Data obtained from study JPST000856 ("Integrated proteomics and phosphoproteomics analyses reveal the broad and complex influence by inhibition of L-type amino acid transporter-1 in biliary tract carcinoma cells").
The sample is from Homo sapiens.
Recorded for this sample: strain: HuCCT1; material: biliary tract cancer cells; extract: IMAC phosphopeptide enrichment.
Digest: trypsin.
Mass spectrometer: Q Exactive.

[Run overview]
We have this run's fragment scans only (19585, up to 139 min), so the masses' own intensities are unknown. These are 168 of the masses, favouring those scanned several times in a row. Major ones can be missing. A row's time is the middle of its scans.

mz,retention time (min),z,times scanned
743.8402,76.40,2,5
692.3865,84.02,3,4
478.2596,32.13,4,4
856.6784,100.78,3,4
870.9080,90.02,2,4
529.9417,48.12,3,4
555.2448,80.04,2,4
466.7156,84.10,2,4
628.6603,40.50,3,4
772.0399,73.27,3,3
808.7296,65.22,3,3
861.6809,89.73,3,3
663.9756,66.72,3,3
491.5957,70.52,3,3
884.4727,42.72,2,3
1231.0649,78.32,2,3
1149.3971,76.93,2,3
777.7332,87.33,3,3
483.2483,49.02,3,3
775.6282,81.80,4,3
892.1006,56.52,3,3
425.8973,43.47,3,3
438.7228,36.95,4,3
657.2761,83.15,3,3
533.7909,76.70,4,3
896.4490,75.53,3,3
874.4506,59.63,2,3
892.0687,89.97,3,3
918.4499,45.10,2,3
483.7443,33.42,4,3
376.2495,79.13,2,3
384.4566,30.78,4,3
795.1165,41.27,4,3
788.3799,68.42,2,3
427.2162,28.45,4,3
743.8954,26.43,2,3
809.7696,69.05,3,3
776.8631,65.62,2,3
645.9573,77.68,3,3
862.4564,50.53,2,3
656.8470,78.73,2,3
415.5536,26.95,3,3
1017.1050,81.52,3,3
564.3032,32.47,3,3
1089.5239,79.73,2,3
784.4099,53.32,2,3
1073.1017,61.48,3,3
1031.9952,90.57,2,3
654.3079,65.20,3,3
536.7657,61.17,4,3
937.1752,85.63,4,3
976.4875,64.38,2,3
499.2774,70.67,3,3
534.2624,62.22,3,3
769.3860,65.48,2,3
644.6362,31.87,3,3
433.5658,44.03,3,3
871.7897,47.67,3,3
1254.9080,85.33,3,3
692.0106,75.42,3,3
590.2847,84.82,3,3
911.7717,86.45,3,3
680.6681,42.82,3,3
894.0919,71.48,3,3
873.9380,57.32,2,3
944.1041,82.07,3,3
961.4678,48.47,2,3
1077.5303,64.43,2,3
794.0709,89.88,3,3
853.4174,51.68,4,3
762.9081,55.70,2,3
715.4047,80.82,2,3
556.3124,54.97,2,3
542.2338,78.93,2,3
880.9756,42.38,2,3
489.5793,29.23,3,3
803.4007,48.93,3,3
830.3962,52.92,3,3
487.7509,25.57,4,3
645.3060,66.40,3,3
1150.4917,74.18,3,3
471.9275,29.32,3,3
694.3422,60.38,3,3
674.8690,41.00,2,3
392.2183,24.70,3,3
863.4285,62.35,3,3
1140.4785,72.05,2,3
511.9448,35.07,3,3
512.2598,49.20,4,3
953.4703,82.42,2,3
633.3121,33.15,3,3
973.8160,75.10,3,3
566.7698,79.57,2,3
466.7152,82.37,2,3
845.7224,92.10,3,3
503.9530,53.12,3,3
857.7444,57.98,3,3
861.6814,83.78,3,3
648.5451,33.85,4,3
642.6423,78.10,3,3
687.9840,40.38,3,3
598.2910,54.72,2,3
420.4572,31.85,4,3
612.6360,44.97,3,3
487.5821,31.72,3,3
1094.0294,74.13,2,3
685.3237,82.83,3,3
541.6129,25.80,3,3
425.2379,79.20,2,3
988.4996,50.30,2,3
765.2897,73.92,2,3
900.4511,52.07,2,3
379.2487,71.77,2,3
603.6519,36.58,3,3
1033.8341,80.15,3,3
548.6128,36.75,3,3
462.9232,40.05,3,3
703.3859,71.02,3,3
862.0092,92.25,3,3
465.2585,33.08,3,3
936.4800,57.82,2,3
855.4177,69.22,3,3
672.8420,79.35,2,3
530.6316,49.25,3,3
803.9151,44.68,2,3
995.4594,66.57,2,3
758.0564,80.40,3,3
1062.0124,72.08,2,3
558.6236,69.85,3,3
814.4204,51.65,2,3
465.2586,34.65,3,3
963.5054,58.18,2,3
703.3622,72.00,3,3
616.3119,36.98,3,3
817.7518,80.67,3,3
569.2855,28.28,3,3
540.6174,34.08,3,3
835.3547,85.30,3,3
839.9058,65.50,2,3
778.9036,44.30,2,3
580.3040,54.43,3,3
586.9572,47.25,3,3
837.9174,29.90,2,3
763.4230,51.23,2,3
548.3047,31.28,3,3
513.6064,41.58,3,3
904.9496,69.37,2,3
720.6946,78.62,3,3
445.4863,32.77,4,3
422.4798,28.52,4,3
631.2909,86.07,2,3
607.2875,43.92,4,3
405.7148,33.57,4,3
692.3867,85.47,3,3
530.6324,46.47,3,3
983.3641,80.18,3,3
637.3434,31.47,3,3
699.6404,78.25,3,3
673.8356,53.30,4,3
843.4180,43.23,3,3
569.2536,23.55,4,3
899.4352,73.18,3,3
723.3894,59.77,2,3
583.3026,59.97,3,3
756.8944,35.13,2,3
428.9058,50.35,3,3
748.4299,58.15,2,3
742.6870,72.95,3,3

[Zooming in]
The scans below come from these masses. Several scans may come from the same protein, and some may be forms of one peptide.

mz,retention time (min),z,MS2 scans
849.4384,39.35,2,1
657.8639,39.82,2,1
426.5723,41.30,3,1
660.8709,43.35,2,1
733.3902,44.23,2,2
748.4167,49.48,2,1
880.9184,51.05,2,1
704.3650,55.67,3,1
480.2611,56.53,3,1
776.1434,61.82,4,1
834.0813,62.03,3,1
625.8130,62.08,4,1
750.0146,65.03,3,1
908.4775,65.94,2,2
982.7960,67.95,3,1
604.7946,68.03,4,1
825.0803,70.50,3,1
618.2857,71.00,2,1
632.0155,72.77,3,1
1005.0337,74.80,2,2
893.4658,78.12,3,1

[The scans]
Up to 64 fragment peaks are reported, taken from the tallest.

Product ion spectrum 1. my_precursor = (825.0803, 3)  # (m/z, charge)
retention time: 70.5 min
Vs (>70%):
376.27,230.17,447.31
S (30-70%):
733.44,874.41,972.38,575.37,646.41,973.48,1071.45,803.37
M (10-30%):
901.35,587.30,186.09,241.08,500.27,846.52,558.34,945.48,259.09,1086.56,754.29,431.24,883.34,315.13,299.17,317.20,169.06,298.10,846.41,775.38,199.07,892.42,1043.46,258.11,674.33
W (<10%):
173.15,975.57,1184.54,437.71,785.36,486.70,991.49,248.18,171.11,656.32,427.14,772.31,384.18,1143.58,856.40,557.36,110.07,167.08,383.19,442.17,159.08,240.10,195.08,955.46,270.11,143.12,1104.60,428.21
Marked peaks:
376.27 y_1 +K[TMT6plex]
447.31 y_2 +A
575.37 y_3 +Q
646.41 y_4 +A
733.44 y_5 +S
846.52 y_6 +L
975.57 y_7 +E
1104.60 y_8 +E
317.20 b_1 +[TMT6plex]-S
431.24 b_2 +N
772.31 b_5 +S[Phospho]SS
901.35 b_6 +E
972.38 b_7 +A
1071.45 b_8 +V
1184.54 b_9 +L
557.36 y_3-H2O
558.34 y_3-NH3
500.27 b_3-H3PO4
587.30 b_4-H3PO4
674.33 b_5-H3PO4
754.29 b_5-H2O
803.37 b_6-H3PO4
883.34 b_6-H2O
874.41 b_7-H3PO4
973.48 b_8-H3PO4
1086.56 b_9-H3PO4
1143.58 b_10-H3PO4
1043.46 a_8
143.12 int(AV-CO)
159.08 int(SA)
171.11 int(AV)
186.09 int(GQ)
240.10 int(QE-H2O)
241.08 int(EE-H2O)
258.11 int(QE)
259.09 int(EE)
299.17 int(LGQ)
315.13 int(GQE)
428.21 int(LGQE)
230.17 cleaved tag
Best candidate: [TMT6plex]-SNS[Phospho]SSEAVLGQEELSAQAK[TMT6plex]
Match confidence: 90%
Other candidates: [TMT6plex]-SNSS[Phospho]SEAVLGQEELSAQAK[TMT6plex] (5%)
The doubt is over which residue is modified.

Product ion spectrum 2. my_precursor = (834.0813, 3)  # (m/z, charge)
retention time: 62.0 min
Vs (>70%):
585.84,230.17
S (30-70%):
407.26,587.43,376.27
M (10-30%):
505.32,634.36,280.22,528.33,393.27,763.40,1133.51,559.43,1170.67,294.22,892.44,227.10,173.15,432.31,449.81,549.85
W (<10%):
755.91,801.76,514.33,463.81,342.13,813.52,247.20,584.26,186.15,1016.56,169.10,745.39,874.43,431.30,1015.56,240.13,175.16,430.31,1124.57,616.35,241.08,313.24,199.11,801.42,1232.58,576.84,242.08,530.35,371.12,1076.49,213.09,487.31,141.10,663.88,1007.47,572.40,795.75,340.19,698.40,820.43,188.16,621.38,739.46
Marked peaks:
376.27 y_1 +K[TMT6plex]
505.32 y_2 +E
634.36 y_3 +E
763.40 y_4 +E
892.44 y_5 +E
1007.47 y_6 +D
587.43 b_1 +[TMT6plex]-K[TMT6plex]
294.22 b_1^2
813.52 b_3 +PE
407.26 b_3^2
463.81 b_4^2 +I
528.33 b_5^2 +E
1170.67 b_6 +D
585.84 b_6^2
663.88 b_8^2 +VG
487.31 y_2-H2O
616.35 y_3-H2O
745.39 y_4-H2O
874.43 y_5-H2O
1076.49 y_7-H3PO4
1133.51 y_8-H3PO4
1232.58 y_9-H3PO4
576.84 b_6-H2O^2
698.40 b_9-H3PO4^2
755.91 b_10-H3PO4^2
820.43 b_11-H3PO4^2
559.43 a_1
801.42 prec-H3PO4^3
199.11 int(PE-CO)
227.10 int(PE)
340.19 int(PEI)
584.26 int(PEIED)
230.17 cleaved tag
801.76 prec-H3PO4^3 isotope
Best candidate: [TMT6plex]-K[TMT6plex]PEIEDVGS[Phospho]DEEEEK[TMT6plex]
Match confidence: 99%

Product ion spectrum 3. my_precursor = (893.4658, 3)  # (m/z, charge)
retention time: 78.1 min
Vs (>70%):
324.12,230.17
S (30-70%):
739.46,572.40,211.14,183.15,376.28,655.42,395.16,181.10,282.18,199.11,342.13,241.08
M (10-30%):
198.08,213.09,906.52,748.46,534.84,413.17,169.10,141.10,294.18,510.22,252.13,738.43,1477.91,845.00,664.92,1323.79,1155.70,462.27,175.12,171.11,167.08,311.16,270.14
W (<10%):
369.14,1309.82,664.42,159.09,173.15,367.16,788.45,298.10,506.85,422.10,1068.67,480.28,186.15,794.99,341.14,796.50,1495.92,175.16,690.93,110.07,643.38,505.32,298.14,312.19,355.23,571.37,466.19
Marked peaks:
376.28 y_1 +K[TMT6plex]
572.40 y_3 +PV
788.45 y_10^2
845.00 y_11^2 +I
506.85 y_5-H3PO4^2
571.37 y_6-H3PO4^2
1309.82 y_8-H3PO4
655.42 y_8-H3PO4^2
690.93 y_9-H3PO4^2
1477.91 y_10-H3PO4
739.46 y_10-H3PO4^2
241.08 b_2-H3PO4
342.13 b_3-H3PO4
422.10 b_3-H2O
413.17 b_4-H3PO4
510.22 b_5-H3PO4
252.13 int(TAP-H2O)
270.14 int(TAP)
282.18 int(APL)
294.18 int(PTI-H2O)
298.14 int(PAE)
312.19 int(PTI)
480.28 int(PLAPT)
230.17 cleaved tag
Best candidate: [Acetyl]-S[Phospho]ETAPLAPTIPAPAEK[TMT6plex]T[Phospho]PVK[TMT6plex]
Match confidence: 85%
Other candidates: [Acetyl]-SET[Phospho]APLAPTIPAPAEK[TMT6plex]T[Phospho]PVK[TMT6plex] (15%)
The doubt is over which residue is modified.

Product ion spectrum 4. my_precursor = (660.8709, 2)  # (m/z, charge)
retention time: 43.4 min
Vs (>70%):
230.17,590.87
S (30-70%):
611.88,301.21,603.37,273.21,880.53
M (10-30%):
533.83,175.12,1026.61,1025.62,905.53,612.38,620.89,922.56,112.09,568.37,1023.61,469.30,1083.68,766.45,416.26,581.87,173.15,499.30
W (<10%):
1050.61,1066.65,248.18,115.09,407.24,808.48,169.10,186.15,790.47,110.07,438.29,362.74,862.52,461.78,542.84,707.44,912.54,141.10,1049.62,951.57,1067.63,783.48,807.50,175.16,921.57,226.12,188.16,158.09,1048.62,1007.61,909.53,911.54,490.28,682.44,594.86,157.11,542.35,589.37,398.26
Marked peaks:
175.12 y_1 +R
416.26 y_3 +LQ
301.21 b_1 +[TMT6plex]-A
398.26 b_2 +P
469.30 b_3 +A
568.37 b_4 +V
362.74 b_5^2 +R
157.11 y_1-H2O
158.09 y_1-NH3
499.30 y_4-H3PO4
922.56 y_8-H3PO4
461.78 y_8-H3PO4^2
707.44 b_5-NH3
807.50 b_6-H3PO4
273.21 a_1
611.88 prec-H3PO4^2
112.09 immonium R-NH3
230.17 cleaved tag
Best candidate: [TMT6plex]-APAVRT[Phospho]LQR
Match confidence: 99%

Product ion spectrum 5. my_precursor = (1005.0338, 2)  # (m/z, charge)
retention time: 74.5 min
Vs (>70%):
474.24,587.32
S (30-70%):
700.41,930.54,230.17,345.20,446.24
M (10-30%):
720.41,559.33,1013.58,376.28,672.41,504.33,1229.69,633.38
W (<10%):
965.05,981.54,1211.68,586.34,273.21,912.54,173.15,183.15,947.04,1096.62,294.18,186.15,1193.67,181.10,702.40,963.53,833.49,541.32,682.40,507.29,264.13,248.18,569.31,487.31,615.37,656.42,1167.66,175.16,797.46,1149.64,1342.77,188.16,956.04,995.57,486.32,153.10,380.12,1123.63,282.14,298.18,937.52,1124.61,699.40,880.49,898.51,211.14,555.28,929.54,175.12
Marked peaks:
376.28 y_1 +K[TMT6plex]
504.33 y_2 +Q
633.38 y_3 +E
720.41 y_4 +S
833.49 y_5 +I
930.54 y_6 +P
345.20 b_1 +[TMT6plex]-D
474.24 b_2 +E
587.32 b_3 +I
700.41 b_4 +L
797.46 b_5 +P
898.51 b_6 +T
486.32 y_2-H2O
487.31 y_2-NH3
615.37 y_3-H2O
702.40 y_4-H2O
912.54 y_6-H2O
1013.58 y_7-H3PO4
507.29 y_7-H3PO4^2
1211.68 y_9-H3PO4
569.31 b_3-H2O
682.40 b_4-H2O
880.49 b_6-H2O
981.54 b_7-H3PO4
446.24 a_2
559.33 a_3
672.41 a_4
956.04 prec-H3PO4^2
183.15 int(LP-CO)
211.14 int(LP)
298.18 int(PIS)
380.12 int(PTT[Phospho])
555.28 int(PISEQ)
230.17 cleaved tag
Best candidate: [TMT6plex]-DEILPTT[Phospho]PISEQK[TMT6plex]
Match confidence: 99%

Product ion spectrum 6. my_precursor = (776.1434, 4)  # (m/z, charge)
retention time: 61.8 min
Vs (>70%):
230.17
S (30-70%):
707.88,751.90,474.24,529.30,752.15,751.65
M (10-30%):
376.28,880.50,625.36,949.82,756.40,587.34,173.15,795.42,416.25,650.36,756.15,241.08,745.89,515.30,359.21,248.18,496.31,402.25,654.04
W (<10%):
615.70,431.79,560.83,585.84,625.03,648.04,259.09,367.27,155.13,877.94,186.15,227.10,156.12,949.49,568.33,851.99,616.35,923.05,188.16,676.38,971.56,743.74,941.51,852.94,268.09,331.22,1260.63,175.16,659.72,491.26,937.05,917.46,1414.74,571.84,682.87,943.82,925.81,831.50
Marked peaks:
376.28 y_1 +K[TMT6plex]
367.27 y_2^2 +K[TMT6plex]
431.79 y_3^2 +E
496.31 y_4^2 +E
560.83 y_5^2 +E
625.36 y_6^2 +E
682.87 y_7^2 +D
359.21 b_1 +[TMT6plex]-E
474.24 b_2 +D
831.50 b_3 +K[TMT6plex]
416.25 b_3^2
529.30 b_5^2 +PE
585.84 b_6^2 +I
650.36 b_7^2 +E
1414.74 b_8 +D
707.88 b_8^2
616.35 y_6-H2O^2
745.89 y_9-H3PO4^2
795.42 y_10-H3PO4^2
852.94 y_11-H3PO4^2
917.46 y_12-H3PO4^2
877.94 b_12-H3PO4^2
751.65 prec-H3PO4^4
227.10 int(PE)
241.08 int(EE-H2O)
259.09 int(EE)
230.17 cleaved tag
751.90 prec-H3PO4^4 isotope
752.15 prec-H3PO4^4 2nd isotope
Best candidate: [TMT6plex]-EDK[TMT6plex]PEIEDVGS[Phospho]DEEEEK[TMT6plex]K[TMT6plex]
Match confidence: 99%

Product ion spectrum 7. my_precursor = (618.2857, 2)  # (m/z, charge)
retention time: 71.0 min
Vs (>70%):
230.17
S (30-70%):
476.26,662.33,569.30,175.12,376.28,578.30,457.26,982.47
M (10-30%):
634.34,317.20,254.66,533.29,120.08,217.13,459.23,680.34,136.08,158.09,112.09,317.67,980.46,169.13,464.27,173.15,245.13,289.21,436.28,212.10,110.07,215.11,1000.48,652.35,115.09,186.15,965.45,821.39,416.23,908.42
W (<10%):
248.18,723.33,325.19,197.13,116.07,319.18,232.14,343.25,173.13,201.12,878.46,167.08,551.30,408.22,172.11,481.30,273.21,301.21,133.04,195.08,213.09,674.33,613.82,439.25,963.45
Marked peaks:
175.12 y_1 +R
232.14 y_2 +G
476.26 y_4 +PF
317.20 b_1 +[TMT6plex]-S
464.27 b_2 +F
158.09 y_1-NH3
215.11 y_2-NH3
459.23 y_4-NH3
674.33 y_6-H3PO4
821.39 y_7-H3PO4
533.29 b_3-H3PO4
662.33 b_4-H3PO4
289.21 a_1
436.28 a_2
569.30 prec-H3PO4^2
112.09 immonium R-NH3
120.08 immonium F
230.17 cleaved tag
Best candidate: [TMT6plex]-SFS[Phospho]EPFGR
Match confidence: 99%

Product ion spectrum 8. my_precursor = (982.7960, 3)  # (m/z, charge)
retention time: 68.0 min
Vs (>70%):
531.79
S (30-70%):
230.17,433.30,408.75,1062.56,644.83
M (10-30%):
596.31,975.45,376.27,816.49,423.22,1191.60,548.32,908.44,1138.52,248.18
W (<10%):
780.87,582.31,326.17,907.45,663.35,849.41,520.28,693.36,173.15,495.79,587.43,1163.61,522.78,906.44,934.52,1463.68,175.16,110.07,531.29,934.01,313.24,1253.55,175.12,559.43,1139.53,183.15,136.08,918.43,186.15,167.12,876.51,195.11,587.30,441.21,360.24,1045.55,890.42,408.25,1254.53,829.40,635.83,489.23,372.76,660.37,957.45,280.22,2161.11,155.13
Marked peaks:
376.27 y_1 +K[TMT6plex]
433.30 y_2 +G
548.32 y_3 +D
663.35 y_4 +D
849.41 y_6 +GE
587.43 b_1 +[TMT6plex]-K[TMT6plex]
816.49 b_3 +ND
408.75 b_3^2
1062.56 b_5 +MD
531.79 b_5^2
1191.60 b_6 +E
596.31 b_6^2
644.83 b_7^2 +P
693.36 b_8^2 +P
918.43 y_7-H3PO4
975.45 y_8-H3PO4
1138.52 y_9-H3PO4
1253.55 y_10-H3PO4
1463.68 y_12-H3PO4
780.87 y_13-H3PO4^2
829.40 y_14-H3PO4^2
522.78 b_5-H2O^2
587.30 b_6-H2O^2
635.83 b_7-H2O^2
559.43 a_1
1163.61 a_6
167.12 int(PP-CO)
195.11 int(PP)
326.17 int(PLD)
423.22 int(PPLD)
489.23 int(PLDY)
520.28 int(PPPLD)
136.08 immonium Y
230.17 cleaved tag
Best candidate: [TMT6plex]-K[TMT6plex]NDMDEPPPLDYGS[Phospho]GEDDGK[TMT6plex]
Match confidence: 99%

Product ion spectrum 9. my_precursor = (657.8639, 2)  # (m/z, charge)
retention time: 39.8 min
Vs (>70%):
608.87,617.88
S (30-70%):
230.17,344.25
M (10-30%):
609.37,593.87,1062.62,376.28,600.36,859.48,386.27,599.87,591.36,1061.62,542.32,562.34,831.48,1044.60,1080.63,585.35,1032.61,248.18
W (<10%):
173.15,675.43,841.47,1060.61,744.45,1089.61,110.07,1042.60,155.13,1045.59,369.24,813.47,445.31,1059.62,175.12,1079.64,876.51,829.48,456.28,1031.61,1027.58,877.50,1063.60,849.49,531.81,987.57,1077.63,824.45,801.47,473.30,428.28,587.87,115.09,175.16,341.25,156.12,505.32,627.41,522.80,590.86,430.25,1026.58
Marked peaks:
376.28 y_1 +K[TMT6plex]
505.32 y_2 +E
562.34 y_3 +G
675.43 y_4 +L
386.27 b_1 +[TMT6plex]-R
473.30 b_2 +S
744.45 y_5-H3PO4
831.48 y_6-H3PO4
456.28 b_2-NH3
542.32 b_3-H3PO4
841.47 b_6-H3PO4
445.31 a_2
608.87 prec-H3PO4^2
230.17 cleaved tag
Best candidate: [TMT6plex]-RSS[Phospho]LGEK[TMT6plex]
Match confidence: 99%

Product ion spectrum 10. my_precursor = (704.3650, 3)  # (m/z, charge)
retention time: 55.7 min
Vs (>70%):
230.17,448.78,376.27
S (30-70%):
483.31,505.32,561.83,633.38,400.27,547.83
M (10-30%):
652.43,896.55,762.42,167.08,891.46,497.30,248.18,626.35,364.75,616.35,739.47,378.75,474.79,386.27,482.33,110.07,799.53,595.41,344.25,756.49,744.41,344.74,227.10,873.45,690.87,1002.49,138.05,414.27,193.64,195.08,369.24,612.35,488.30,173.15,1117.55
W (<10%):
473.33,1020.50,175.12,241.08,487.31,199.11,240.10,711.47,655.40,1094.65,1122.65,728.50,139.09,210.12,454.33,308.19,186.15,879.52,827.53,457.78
Marked peaks:
376.27 y_1 +K[TMT6plex]
505.32 y_2 +E
633.38 y_3 +Q
762.42 y_4 +E
891.46 y_5 +E
1020.50 y_6 +E
1117.55 y_7 +P
386.27 b_1 +[TMT6plex]-R
193.64 b_1^2
756.49 b_5
378.75 b_5^2
827.53 b_6 +A
414.27 b_6^2
487.31 y_2-H2O
616.35 y_3-NH3
308.19 y_3-H2O^2
744.41 y_4-H2O
873.45 y_5-H2O
1002.49 y_6-H2O
482.33 b_2-NH3
595.41 b_3-NH3
652.43 b_4-NH3
739.47 b_5-NH3
896.55 b_7-H3PO4
448.78 b_7-H3PO4^2
497.30 b_8-H3PO4^2
1122.65 b_9-H3PO4
561.83 b_9-H3PO4^2
626.35 b_10-H3PO4^2
690.87 b_11-H3PO4^2
728.50 a_5
799.53 a_6
199.11 int(PE-CO)
227.10 int(PE)
230.17 cleaved tag
Best candidate: [TMT6plex]-RILGSAS[Phospho]PEEEQEK[TMT6plex]
Match confidence: 99%

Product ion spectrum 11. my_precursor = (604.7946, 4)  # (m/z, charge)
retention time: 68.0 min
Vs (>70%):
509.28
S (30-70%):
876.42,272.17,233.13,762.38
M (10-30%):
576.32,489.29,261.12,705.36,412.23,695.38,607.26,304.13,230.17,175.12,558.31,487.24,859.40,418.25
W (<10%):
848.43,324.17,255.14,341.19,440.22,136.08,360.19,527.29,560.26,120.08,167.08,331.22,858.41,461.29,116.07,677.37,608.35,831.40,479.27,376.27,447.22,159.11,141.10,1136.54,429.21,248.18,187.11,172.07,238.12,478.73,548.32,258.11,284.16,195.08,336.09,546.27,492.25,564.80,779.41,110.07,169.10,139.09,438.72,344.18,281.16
Marked peaks:
175.12 y_1 +R
272.17 y_2 +P
607.26 y_5 +PAS[Phospho]
304.13 y_5^2
331.22 b_1 +[TMT6plex]-T
418.25 b_2 +S
489.29 b_3 +A
576.32 b_4 +S
705.36 b_5 +E
762.38 b_6 +G
876.42 b_7 +N
1136.54 b_9 +PY
255.14 y_2-NH3
341.19 y_3-H3PO4
412.23 y_4-H3PO4
509.28 y_5-H3PO4
608.35 y_6-H3PO4
695.38 y_7-H3PO4
558.31 b_4-H2O
858.41 b_7-H2O
859.40 b_7-NH3
461.29 a_3
548.32 a_4
677.37 a_5
848.43 a_7
141.10 int(PA-CO)
159.11 int(VS-CO)
169.10 int(PA)
172.07 int(GN)
187.11 int(VS)
233.13 int(PY-CO)
261.12 int(PY)
284.16 int(SVP)
336.09 int(PAS[Phospho])
360.19 int(PYV)
447.22 int(PYVS)
136.08 immonium Y
230.17 cleaved tag
Best candidate: [TMT6plex]-TSASEGNPYVSSTLSVPAS[Phospho]PR
Match confidence: 99%

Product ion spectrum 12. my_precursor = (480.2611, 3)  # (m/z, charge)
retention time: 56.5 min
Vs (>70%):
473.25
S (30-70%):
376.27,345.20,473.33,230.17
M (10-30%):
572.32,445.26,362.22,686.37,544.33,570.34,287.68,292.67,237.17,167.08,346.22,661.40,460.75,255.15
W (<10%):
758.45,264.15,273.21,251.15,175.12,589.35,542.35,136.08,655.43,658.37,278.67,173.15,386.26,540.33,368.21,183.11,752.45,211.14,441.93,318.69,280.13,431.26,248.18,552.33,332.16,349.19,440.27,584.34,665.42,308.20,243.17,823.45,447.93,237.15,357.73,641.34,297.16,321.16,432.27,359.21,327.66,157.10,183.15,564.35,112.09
Marked peaks:
376.27 y_1 +K[TMT6plex]
473.33 y_2 +P
237.17 y_2^2
345.20 b_1 +[TMT6plex]-D
473.25 b_2 +Q
572.32 b_3 +V
686.37 b_4 +N
542.35 y_3-H3PO4
655.43 y_4-H3PO4
445.26 a_2
544.33 a_3
658.37 a_4
230.17 cleaved tag
Best candidate: [TMT6plex]-DQVNLS[Phospho]PK[TMT6plex]
Match confidence: 99%

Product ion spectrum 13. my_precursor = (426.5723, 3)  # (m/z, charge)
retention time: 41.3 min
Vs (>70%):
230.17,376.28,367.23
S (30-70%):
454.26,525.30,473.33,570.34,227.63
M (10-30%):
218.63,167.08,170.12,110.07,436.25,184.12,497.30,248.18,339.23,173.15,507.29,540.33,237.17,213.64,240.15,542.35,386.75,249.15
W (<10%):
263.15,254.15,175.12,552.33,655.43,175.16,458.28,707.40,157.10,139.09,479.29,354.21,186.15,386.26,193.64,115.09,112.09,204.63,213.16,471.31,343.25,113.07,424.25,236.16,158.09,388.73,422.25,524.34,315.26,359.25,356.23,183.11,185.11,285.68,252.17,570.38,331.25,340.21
Marked peaks:
376.28 y_1 +K[TMT6plex]
473.33 y_2 +P
237.17 y_2^2
367.23 b_1 +[TMT6plex]-H
184.12 b_1^2
454.26 b_2 +S
227.63 b_2^2
525.30 b_3 +A
263.15 b_3^2
359.25 y_1-NH3
542.35 y_3-H3PO4
655.43 y_4-H3PO4
436.25 b_2-H2O
218.63 b_2-H2O^2
507.29 b_3-H2O
254.15 b_3-H2O^2
707.40 b_5-H3PO4
354.21 b_5-H3PO4^2
339.23 a_1
497.30 a_3
110.07 immonium H
230.17 cleaved tag
Best candidate: [TMT6plex]-HSAIS[Phospho]PK[TMT6plex]
Match confidence: 99%

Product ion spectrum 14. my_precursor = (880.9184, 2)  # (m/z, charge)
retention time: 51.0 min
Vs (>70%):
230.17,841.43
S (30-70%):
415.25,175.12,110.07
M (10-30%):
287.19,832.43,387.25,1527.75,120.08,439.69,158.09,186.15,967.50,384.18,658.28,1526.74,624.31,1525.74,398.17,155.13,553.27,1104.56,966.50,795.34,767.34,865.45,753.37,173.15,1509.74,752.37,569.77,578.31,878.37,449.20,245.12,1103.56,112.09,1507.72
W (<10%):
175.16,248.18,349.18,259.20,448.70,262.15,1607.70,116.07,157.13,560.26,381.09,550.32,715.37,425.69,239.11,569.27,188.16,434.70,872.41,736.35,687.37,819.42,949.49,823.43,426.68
Marked peaks:
175.12 y_1 +R
262.15 y_2 +S
349.18 y_3 +S
553.27 y_5 +GF
624.31 y_6 +A
752.37 y_7 +Q
865.45 y_8 +L
966.50 y_9 +T
1103.56 y_10 +H
287.19 b_1 +[TMT6plex]-G
415.25 b_2 +Q
658.28 b_3 +Y[Phospho]
795.34 b_4 +H
569.27 b_7^2 +TLQ
158.09 y_1-NH3
245.12 y_2-NH3
878.37 b_5-H2O
560.26 b_7-H2O^2
259.20 a_1
387.25 a_2
767.34 a_4
110.07 immonium H
112.09 immonium R-NH3
120.08 immonium F
230.17 cleaved tag
967.50 y_9 isotope
Best candidate: [TMT6plex]-GQY[Phospho]HTLQAGFSSR
Match confidence: 99%

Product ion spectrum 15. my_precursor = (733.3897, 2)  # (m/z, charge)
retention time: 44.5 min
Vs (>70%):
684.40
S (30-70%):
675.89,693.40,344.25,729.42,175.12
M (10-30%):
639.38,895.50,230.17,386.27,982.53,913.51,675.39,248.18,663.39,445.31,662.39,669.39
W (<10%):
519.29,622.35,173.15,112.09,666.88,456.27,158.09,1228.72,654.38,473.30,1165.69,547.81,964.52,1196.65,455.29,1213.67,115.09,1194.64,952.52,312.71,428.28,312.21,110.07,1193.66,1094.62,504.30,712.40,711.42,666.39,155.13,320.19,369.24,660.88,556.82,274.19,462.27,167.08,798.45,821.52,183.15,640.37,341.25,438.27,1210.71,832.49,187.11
Marked peaks:
175.12 y_1 +R
274.19 y_2 +V
462.27 y_4 +TS
519.29 y_5 +G
729.42 y_7 +PL
386.27 b_1 +[TMT6plex]-R
473.30 b_2 +S
158.09 y_1-NH3
711.42 y_7-H2O
712.40 y_7-NH3
798.45 y_8-H3PO4
895.50 y_9-H3PO4
982.53 y_10-H3PO4
455.29 b_2-H2O
456.27 b_2-NH3
639.38 b_4-H3PO4
504.30 b_8-H3PO4^2
1094.62 b_9-H3PO4
547.81 b_9-H3PO4^2
445.31 a_2
684.40 prec-H3PO4^2
187.11 int(SV)
112.09 immonium R-NH3
230.17 cleaved tag
Best candidate: [TMT6plex]-RSPS[Phospho]PLGTSVR
Match confidence: 99%

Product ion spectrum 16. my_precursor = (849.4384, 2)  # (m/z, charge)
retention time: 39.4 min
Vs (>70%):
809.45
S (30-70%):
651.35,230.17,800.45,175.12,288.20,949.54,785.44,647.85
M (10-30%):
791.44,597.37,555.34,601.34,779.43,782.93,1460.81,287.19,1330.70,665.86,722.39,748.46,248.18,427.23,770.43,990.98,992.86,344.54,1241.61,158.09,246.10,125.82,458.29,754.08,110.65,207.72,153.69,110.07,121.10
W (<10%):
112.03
Marked peaks:
175.12 y_1 +R
288.20 y_2 +L
651.35 y_5 +PHE
287.19 b_1 +[TMT6plex]-G
597.37 b_4 +PGR
158.09 y_1-NH3
949.54 b_8-H3PO4
800.45 prec-H3PO4^2
110.07 immonium H
230.17 cleaved tag
Best candidate: [TMT6plex]-GPGRPVSS[Phospho]PHELR
Match confidence: 85%

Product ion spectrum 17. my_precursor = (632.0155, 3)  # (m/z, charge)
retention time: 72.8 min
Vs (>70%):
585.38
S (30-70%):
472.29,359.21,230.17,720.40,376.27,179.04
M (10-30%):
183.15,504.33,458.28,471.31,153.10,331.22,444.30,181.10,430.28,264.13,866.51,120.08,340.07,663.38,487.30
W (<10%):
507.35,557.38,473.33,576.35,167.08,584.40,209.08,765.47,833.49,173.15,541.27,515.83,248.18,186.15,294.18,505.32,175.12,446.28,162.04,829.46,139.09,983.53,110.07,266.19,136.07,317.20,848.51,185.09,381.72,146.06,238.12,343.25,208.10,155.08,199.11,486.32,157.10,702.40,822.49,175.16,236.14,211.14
Compared with scan 5, the neutral mass is about 115.03 Da lighter. Recurring here: that scan's y_1, y_2, y_4 and y_5. Moved by the same mass: scan 5's b_2 to 359.21 (b_1 here), b_3 to 472.29 (b_2 here), b_4 to 585.38 (b_3 here).
Marked peaks:
376.27 y_1 +K[TMT6plex]
504.33 y_2 +Q
720.40 y_4 +SE
833.49 y_5 +I
359.21 b_1 +[TMT6plex]-E
472.29 b_2 +I
585.38 b_3 +L
486.32 y_2-H2O
487.30 y_2-NH3
702.40 y_4-H2O
765.47 b_5-H2O
866.51 b_6-H3PO4
331.22 a_1
444.30 a_2
557.38 a_3
181.10 int(PT-H2O)
183.15 int(LP-CO)
199.11 int(PT)
211.14 int(LP)
230.17 cleaved tag
Best candidate: [TMT6plex]-EILPTT[Phospho]PISEQK[TMT6plex]
Match confidence: 70%
Other candidates: [TMT6plex]-EILPT[Phospho]TPISEQK[TMT6plex] (30%)
The doubt is over which residue is modified.

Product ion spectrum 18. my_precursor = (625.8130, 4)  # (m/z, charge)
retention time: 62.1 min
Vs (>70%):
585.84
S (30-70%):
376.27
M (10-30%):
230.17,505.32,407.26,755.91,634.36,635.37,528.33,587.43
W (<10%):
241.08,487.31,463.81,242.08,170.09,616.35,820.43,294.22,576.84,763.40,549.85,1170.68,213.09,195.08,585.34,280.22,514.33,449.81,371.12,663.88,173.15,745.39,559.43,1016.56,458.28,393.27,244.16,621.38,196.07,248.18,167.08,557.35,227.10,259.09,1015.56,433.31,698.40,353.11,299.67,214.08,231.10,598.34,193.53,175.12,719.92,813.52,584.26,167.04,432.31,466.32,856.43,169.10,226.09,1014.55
Same neutral mass as scan 2, in a different charge state and at about the same time. The peaks in common include scan 2's b_5^2, b_6, b_6^2, b_8^2, y_1, y_2, y_3 and y_4.
Marked peaks:
376.27 y_1 +K[TMT6plex]
505.32 y_2 +E
634.36 y_3 +E
763.40 y_4 +E
587.43 b_1 +[TMT6plex]-K[TMT6plex]
294.22 b_1^2
813.52 b_3 +PE
407.26 b_3^2
463.81 b_4^2 +I
528.33 b_5^2 +E
1170.68 b_6 +D
585.84 b_6^2
635.37 b_7^2 +V
663.88 b_8^2 +G
487.31 y_2-H2O
244.16 y_2-H2O^2
616.35 y_3-H2O
745.39 y_4-H2O
576.84 b_6-H2O^2
698.40 b_9-H3PO4^2
755.91 b_10-H3PO4^2
820.43 b_11-H3PO4^2
559.43 a_1
227.10 int(PE)
231.10 int(EE-CO)
241.08 int(EE-H2O)
259.09 int(EE)
584.26 int(PEIED)
230.17 cleaved tag
Best candidate: [TMT6plex]-K[TMT6plex]PEIEDVGS[Phospho]DEEEEK[TMT6plex]
Match confidence: 99%

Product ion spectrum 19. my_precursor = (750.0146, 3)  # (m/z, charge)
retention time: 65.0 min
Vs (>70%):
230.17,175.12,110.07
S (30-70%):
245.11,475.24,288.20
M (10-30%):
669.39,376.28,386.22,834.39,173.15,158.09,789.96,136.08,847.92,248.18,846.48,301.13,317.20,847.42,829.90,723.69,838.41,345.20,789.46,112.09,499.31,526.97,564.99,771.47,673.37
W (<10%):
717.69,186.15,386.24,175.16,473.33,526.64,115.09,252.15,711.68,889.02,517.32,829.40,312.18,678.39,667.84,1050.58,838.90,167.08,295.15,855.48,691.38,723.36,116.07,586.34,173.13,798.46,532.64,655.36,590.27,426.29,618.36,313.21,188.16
Marked peaks:
175.12 y_1 +R
312.18 y_2 +H
475.24 y_3 +Y
590.27 y_4 +D
834.39 y_6 +LM
317.20 b_1 +[TMT6plex]-S
517.32 b_3 +SI
691.38 b_5 +SS
158.09 y_1-NH3
295.15 y_2-NH3
386.22 b_2-H2O
499.31 b_3-H2O
586.34 b_4-H2O
673.37 b_5-H2O
838.41 b_14-H3PO4^2
110.07 immonium H
112.09 immonium R-NH3
136.08 immonium Y
230.17 cleaved tag
Best candidate: [TMT6plex]-SSISSIS[Phospho]GRDDLMDYHR
Match confidence: 65%
Other candidates: [TMT6plex]-SSIS[Phospho]SISGRDDLMDYHR (20%); [TMT6plex]-SSISS[Phospho]ISGRDDLMDYHR (5%)
The doubt is over which residue is modified.

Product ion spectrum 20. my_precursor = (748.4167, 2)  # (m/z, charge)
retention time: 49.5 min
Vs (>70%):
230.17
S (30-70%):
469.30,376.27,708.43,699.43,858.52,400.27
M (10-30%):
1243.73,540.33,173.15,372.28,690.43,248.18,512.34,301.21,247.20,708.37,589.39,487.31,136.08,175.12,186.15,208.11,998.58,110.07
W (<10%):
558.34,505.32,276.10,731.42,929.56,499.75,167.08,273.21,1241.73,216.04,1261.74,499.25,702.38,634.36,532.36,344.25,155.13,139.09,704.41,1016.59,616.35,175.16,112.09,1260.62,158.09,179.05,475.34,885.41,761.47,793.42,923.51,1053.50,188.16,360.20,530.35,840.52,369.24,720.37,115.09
Marked peaks:
376.27 y_1 +K[TMT6plex]
505.32 y_2 +E
634.36 y_3 +E
731.42 y_4 +P
301.21 b_1 +[TMT6plex]-A
487.31 y_2-H2O
616.35 y_3-H2O
469.30 b_3-H3PO4
273.21 a_1
699.43 prec-H3PO4^2
230.17 cleaved tag
Best candidate: [TMT6plex]-AS[Phospho]VVVPEEK[TMT6plex]
Match confidence: 70%
Other candidates: [TMT6plex]-AVS[Phospho]VVPEEK[TMT6plex] (20%)
These differ by one swap of neighbours.

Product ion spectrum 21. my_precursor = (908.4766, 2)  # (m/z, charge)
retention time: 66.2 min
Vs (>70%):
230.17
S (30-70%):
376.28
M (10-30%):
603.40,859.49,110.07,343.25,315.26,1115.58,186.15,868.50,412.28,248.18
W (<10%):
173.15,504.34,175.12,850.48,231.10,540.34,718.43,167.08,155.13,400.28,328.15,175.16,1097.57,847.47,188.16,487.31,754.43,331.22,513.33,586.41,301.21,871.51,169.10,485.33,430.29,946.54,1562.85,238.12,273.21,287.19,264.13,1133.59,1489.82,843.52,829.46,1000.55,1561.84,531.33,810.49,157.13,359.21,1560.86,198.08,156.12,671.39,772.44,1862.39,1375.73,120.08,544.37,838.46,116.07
Marked peaks:
376.28 y_1 +K[TMT6plex]
504.34 y_2 +Q
603.40 y_3 +V
718.43 y_4 +D
847.47 y_5 +E
946.54 y_6 +V
343.25 b_1 +[TMT6plex]-L
430.29 b_2 +S
531.33 b_3 +T
487.31 y_2-NH3
829.46 y_5-H2O
1375.73 y_11-H3PO4
412.28 b_2-H2O
513.33 b_3-H2O
671.39 b_5-H3PO4
772.44 b_6-H3PO4
871.51 b_7-H3PO4
1000.55 b_8-H3PO4
1115.58 b_9-H3PO4
315.26 a_1
859.49 prec-H3PO4^2
230.17 cleaved tag
Best candidate: [TMT6plex]-LSTGT[Phospho]TVEDVQK[TMT6plex]
Match confidence: 60%
Other candidates: [TMT6plex]-LSTGTT[Phospho]VEDVQK[TMT6plex] (30%); [TMT6plex]-LST[Phospho]GTTVEDVQK[TMT6plex] (5%)
The doubt is over which residue is modified.

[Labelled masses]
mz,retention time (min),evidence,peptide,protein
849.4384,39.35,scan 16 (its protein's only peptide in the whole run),[TMT6plex]-GPGRPVSS[Phospho]PHELR,SPTY2D1 (rests on one peptide)
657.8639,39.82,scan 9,[TMT6plex]-RSS[Phospho]LGEK[TMT6plex],RAB11FIP5
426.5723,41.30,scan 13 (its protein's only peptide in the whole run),[TMT6plex]-HSAIS[Phospho]PK[TMT6plex],ZC3H8 (rests on one peptide)
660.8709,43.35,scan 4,[TMT6plex]-APAVRT[Phospho]LQR,PKP3
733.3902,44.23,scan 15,[TMT6plex]-RSPS[Phospho]PLGTSVR,PHLDB2
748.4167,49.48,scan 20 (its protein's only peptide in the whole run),[TMT6plex]-AS[Phospho]VVVPEEK[TMT6plex] (uncertain),"EXT2, if the peptide is right (rests on one peptide)"
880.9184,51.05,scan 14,[TMT6plex]-GQY[Phospho]HTLQAGFSSR,PKP3
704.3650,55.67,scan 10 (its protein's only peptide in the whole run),[TMT6plex]-RILGSAS[Phospho]PEEEQEK[TMT6plex],SZRD1 (rests on one peptide)
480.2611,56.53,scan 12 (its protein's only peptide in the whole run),[TMT6plex]-DQVNLS[Phospho]PK[TMT6plex],SGO1 (rests on one peptide)
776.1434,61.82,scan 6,[TMT6plex]-EDK[TMT6plex]PEIEDVGS[Phospho]DEEEEK[TMT6plex]K[TMT6plex],HSP90AA1
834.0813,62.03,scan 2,[TMT6plex]-K[TMT6plex]PEIEDVGS[Phospho]DEEEEK[TMT6plex],HSP90AA1 (or a close relative)
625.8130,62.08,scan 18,[TMT6plex]-K[TMT6plex]PEIEDVGS[Phospho]DEEEEK[TMT6plex],HSP90AA1 (or a close relative)
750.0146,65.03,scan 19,[TMT6plex]-SSISSIS[Phospho]GRDDLMDYHR (site uncertain),PHLDB2
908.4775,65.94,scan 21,[TMT6plex]-LSTGT[Phospho]TVEDVQK[TMT6plex] (site uncertain),PHLDB2
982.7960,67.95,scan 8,[TMT6plex]-K[TMT6plex]NDMDEPPPLDYGS[Phospho]GEDDGK[TMT6plex],CHD3
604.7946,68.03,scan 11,[TMT6plex]-TSASEGNPYVSSTLSVPAS[Phospho]PR,PHLDB2
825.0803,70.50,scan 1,[TMT6plex]-SNS[Phospho]SSEAVLGQEELSAQAK[TMT6plex] (site uncertain),RAB11FIP5
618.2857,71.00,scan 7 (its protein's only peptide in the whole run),[TMT6plex]-SFS[Phospho]EPFGR,MLF1 (rests on one peptide)
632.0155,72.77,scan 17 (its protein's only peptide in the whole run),[TMT6plex]-EILPTT[Phospho]PISEQK[TMT6plex] (site uncertain),RPS3 (rests on one peptide)
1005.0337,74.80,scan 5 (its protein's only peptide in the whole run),[TMT6plex]-DEILPTT[Phospho]PISEQK[TMT6plex],RPS3 (rests on one peptide)
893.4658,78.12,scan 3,[Acetyl]-S[Phospho]ETAPLAPTIPAPAEK[TMT6plex]T[Phospho]PVK[TMT6plex] (site uncertain),H1-3

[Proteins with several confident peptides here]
- Scans 1 and 9: 2 peptides of Rab11 family-interacting protein 5 (RAB11FIP5, Q9BXF6). These scans cover residues 393-411 and 480-486 of its 653 residues.
- Scans 2, 6 and 18: 2 peptides of Heat shock protein HSP 90-alpha (HSP90AA1, P07900). These scans cover residues 253-270 of its 732 residues. 1 of the peptides could also come from a close relative.
- Scans 4 and 14: 2 peptides of Plakophilin-3 (PKP3, Q9Y446). These scans cover residues 82-94 and 245-253 of its 797 residues.
- Scans 5 and 17: 2 peptides of Small ribosomal subunit protein uS3 (RPS3, P23396). These scans cover residues 215-227 of its 243 residues.
- Scans 11, 15, 19 and 21: 4 peptides of Pleckstrin homology-like domain family B member 2 (PHLDB2, Q86SQ0). These scans cover residues 70-80, 316-336, 414-430 and 467-478 of its 1253 residues.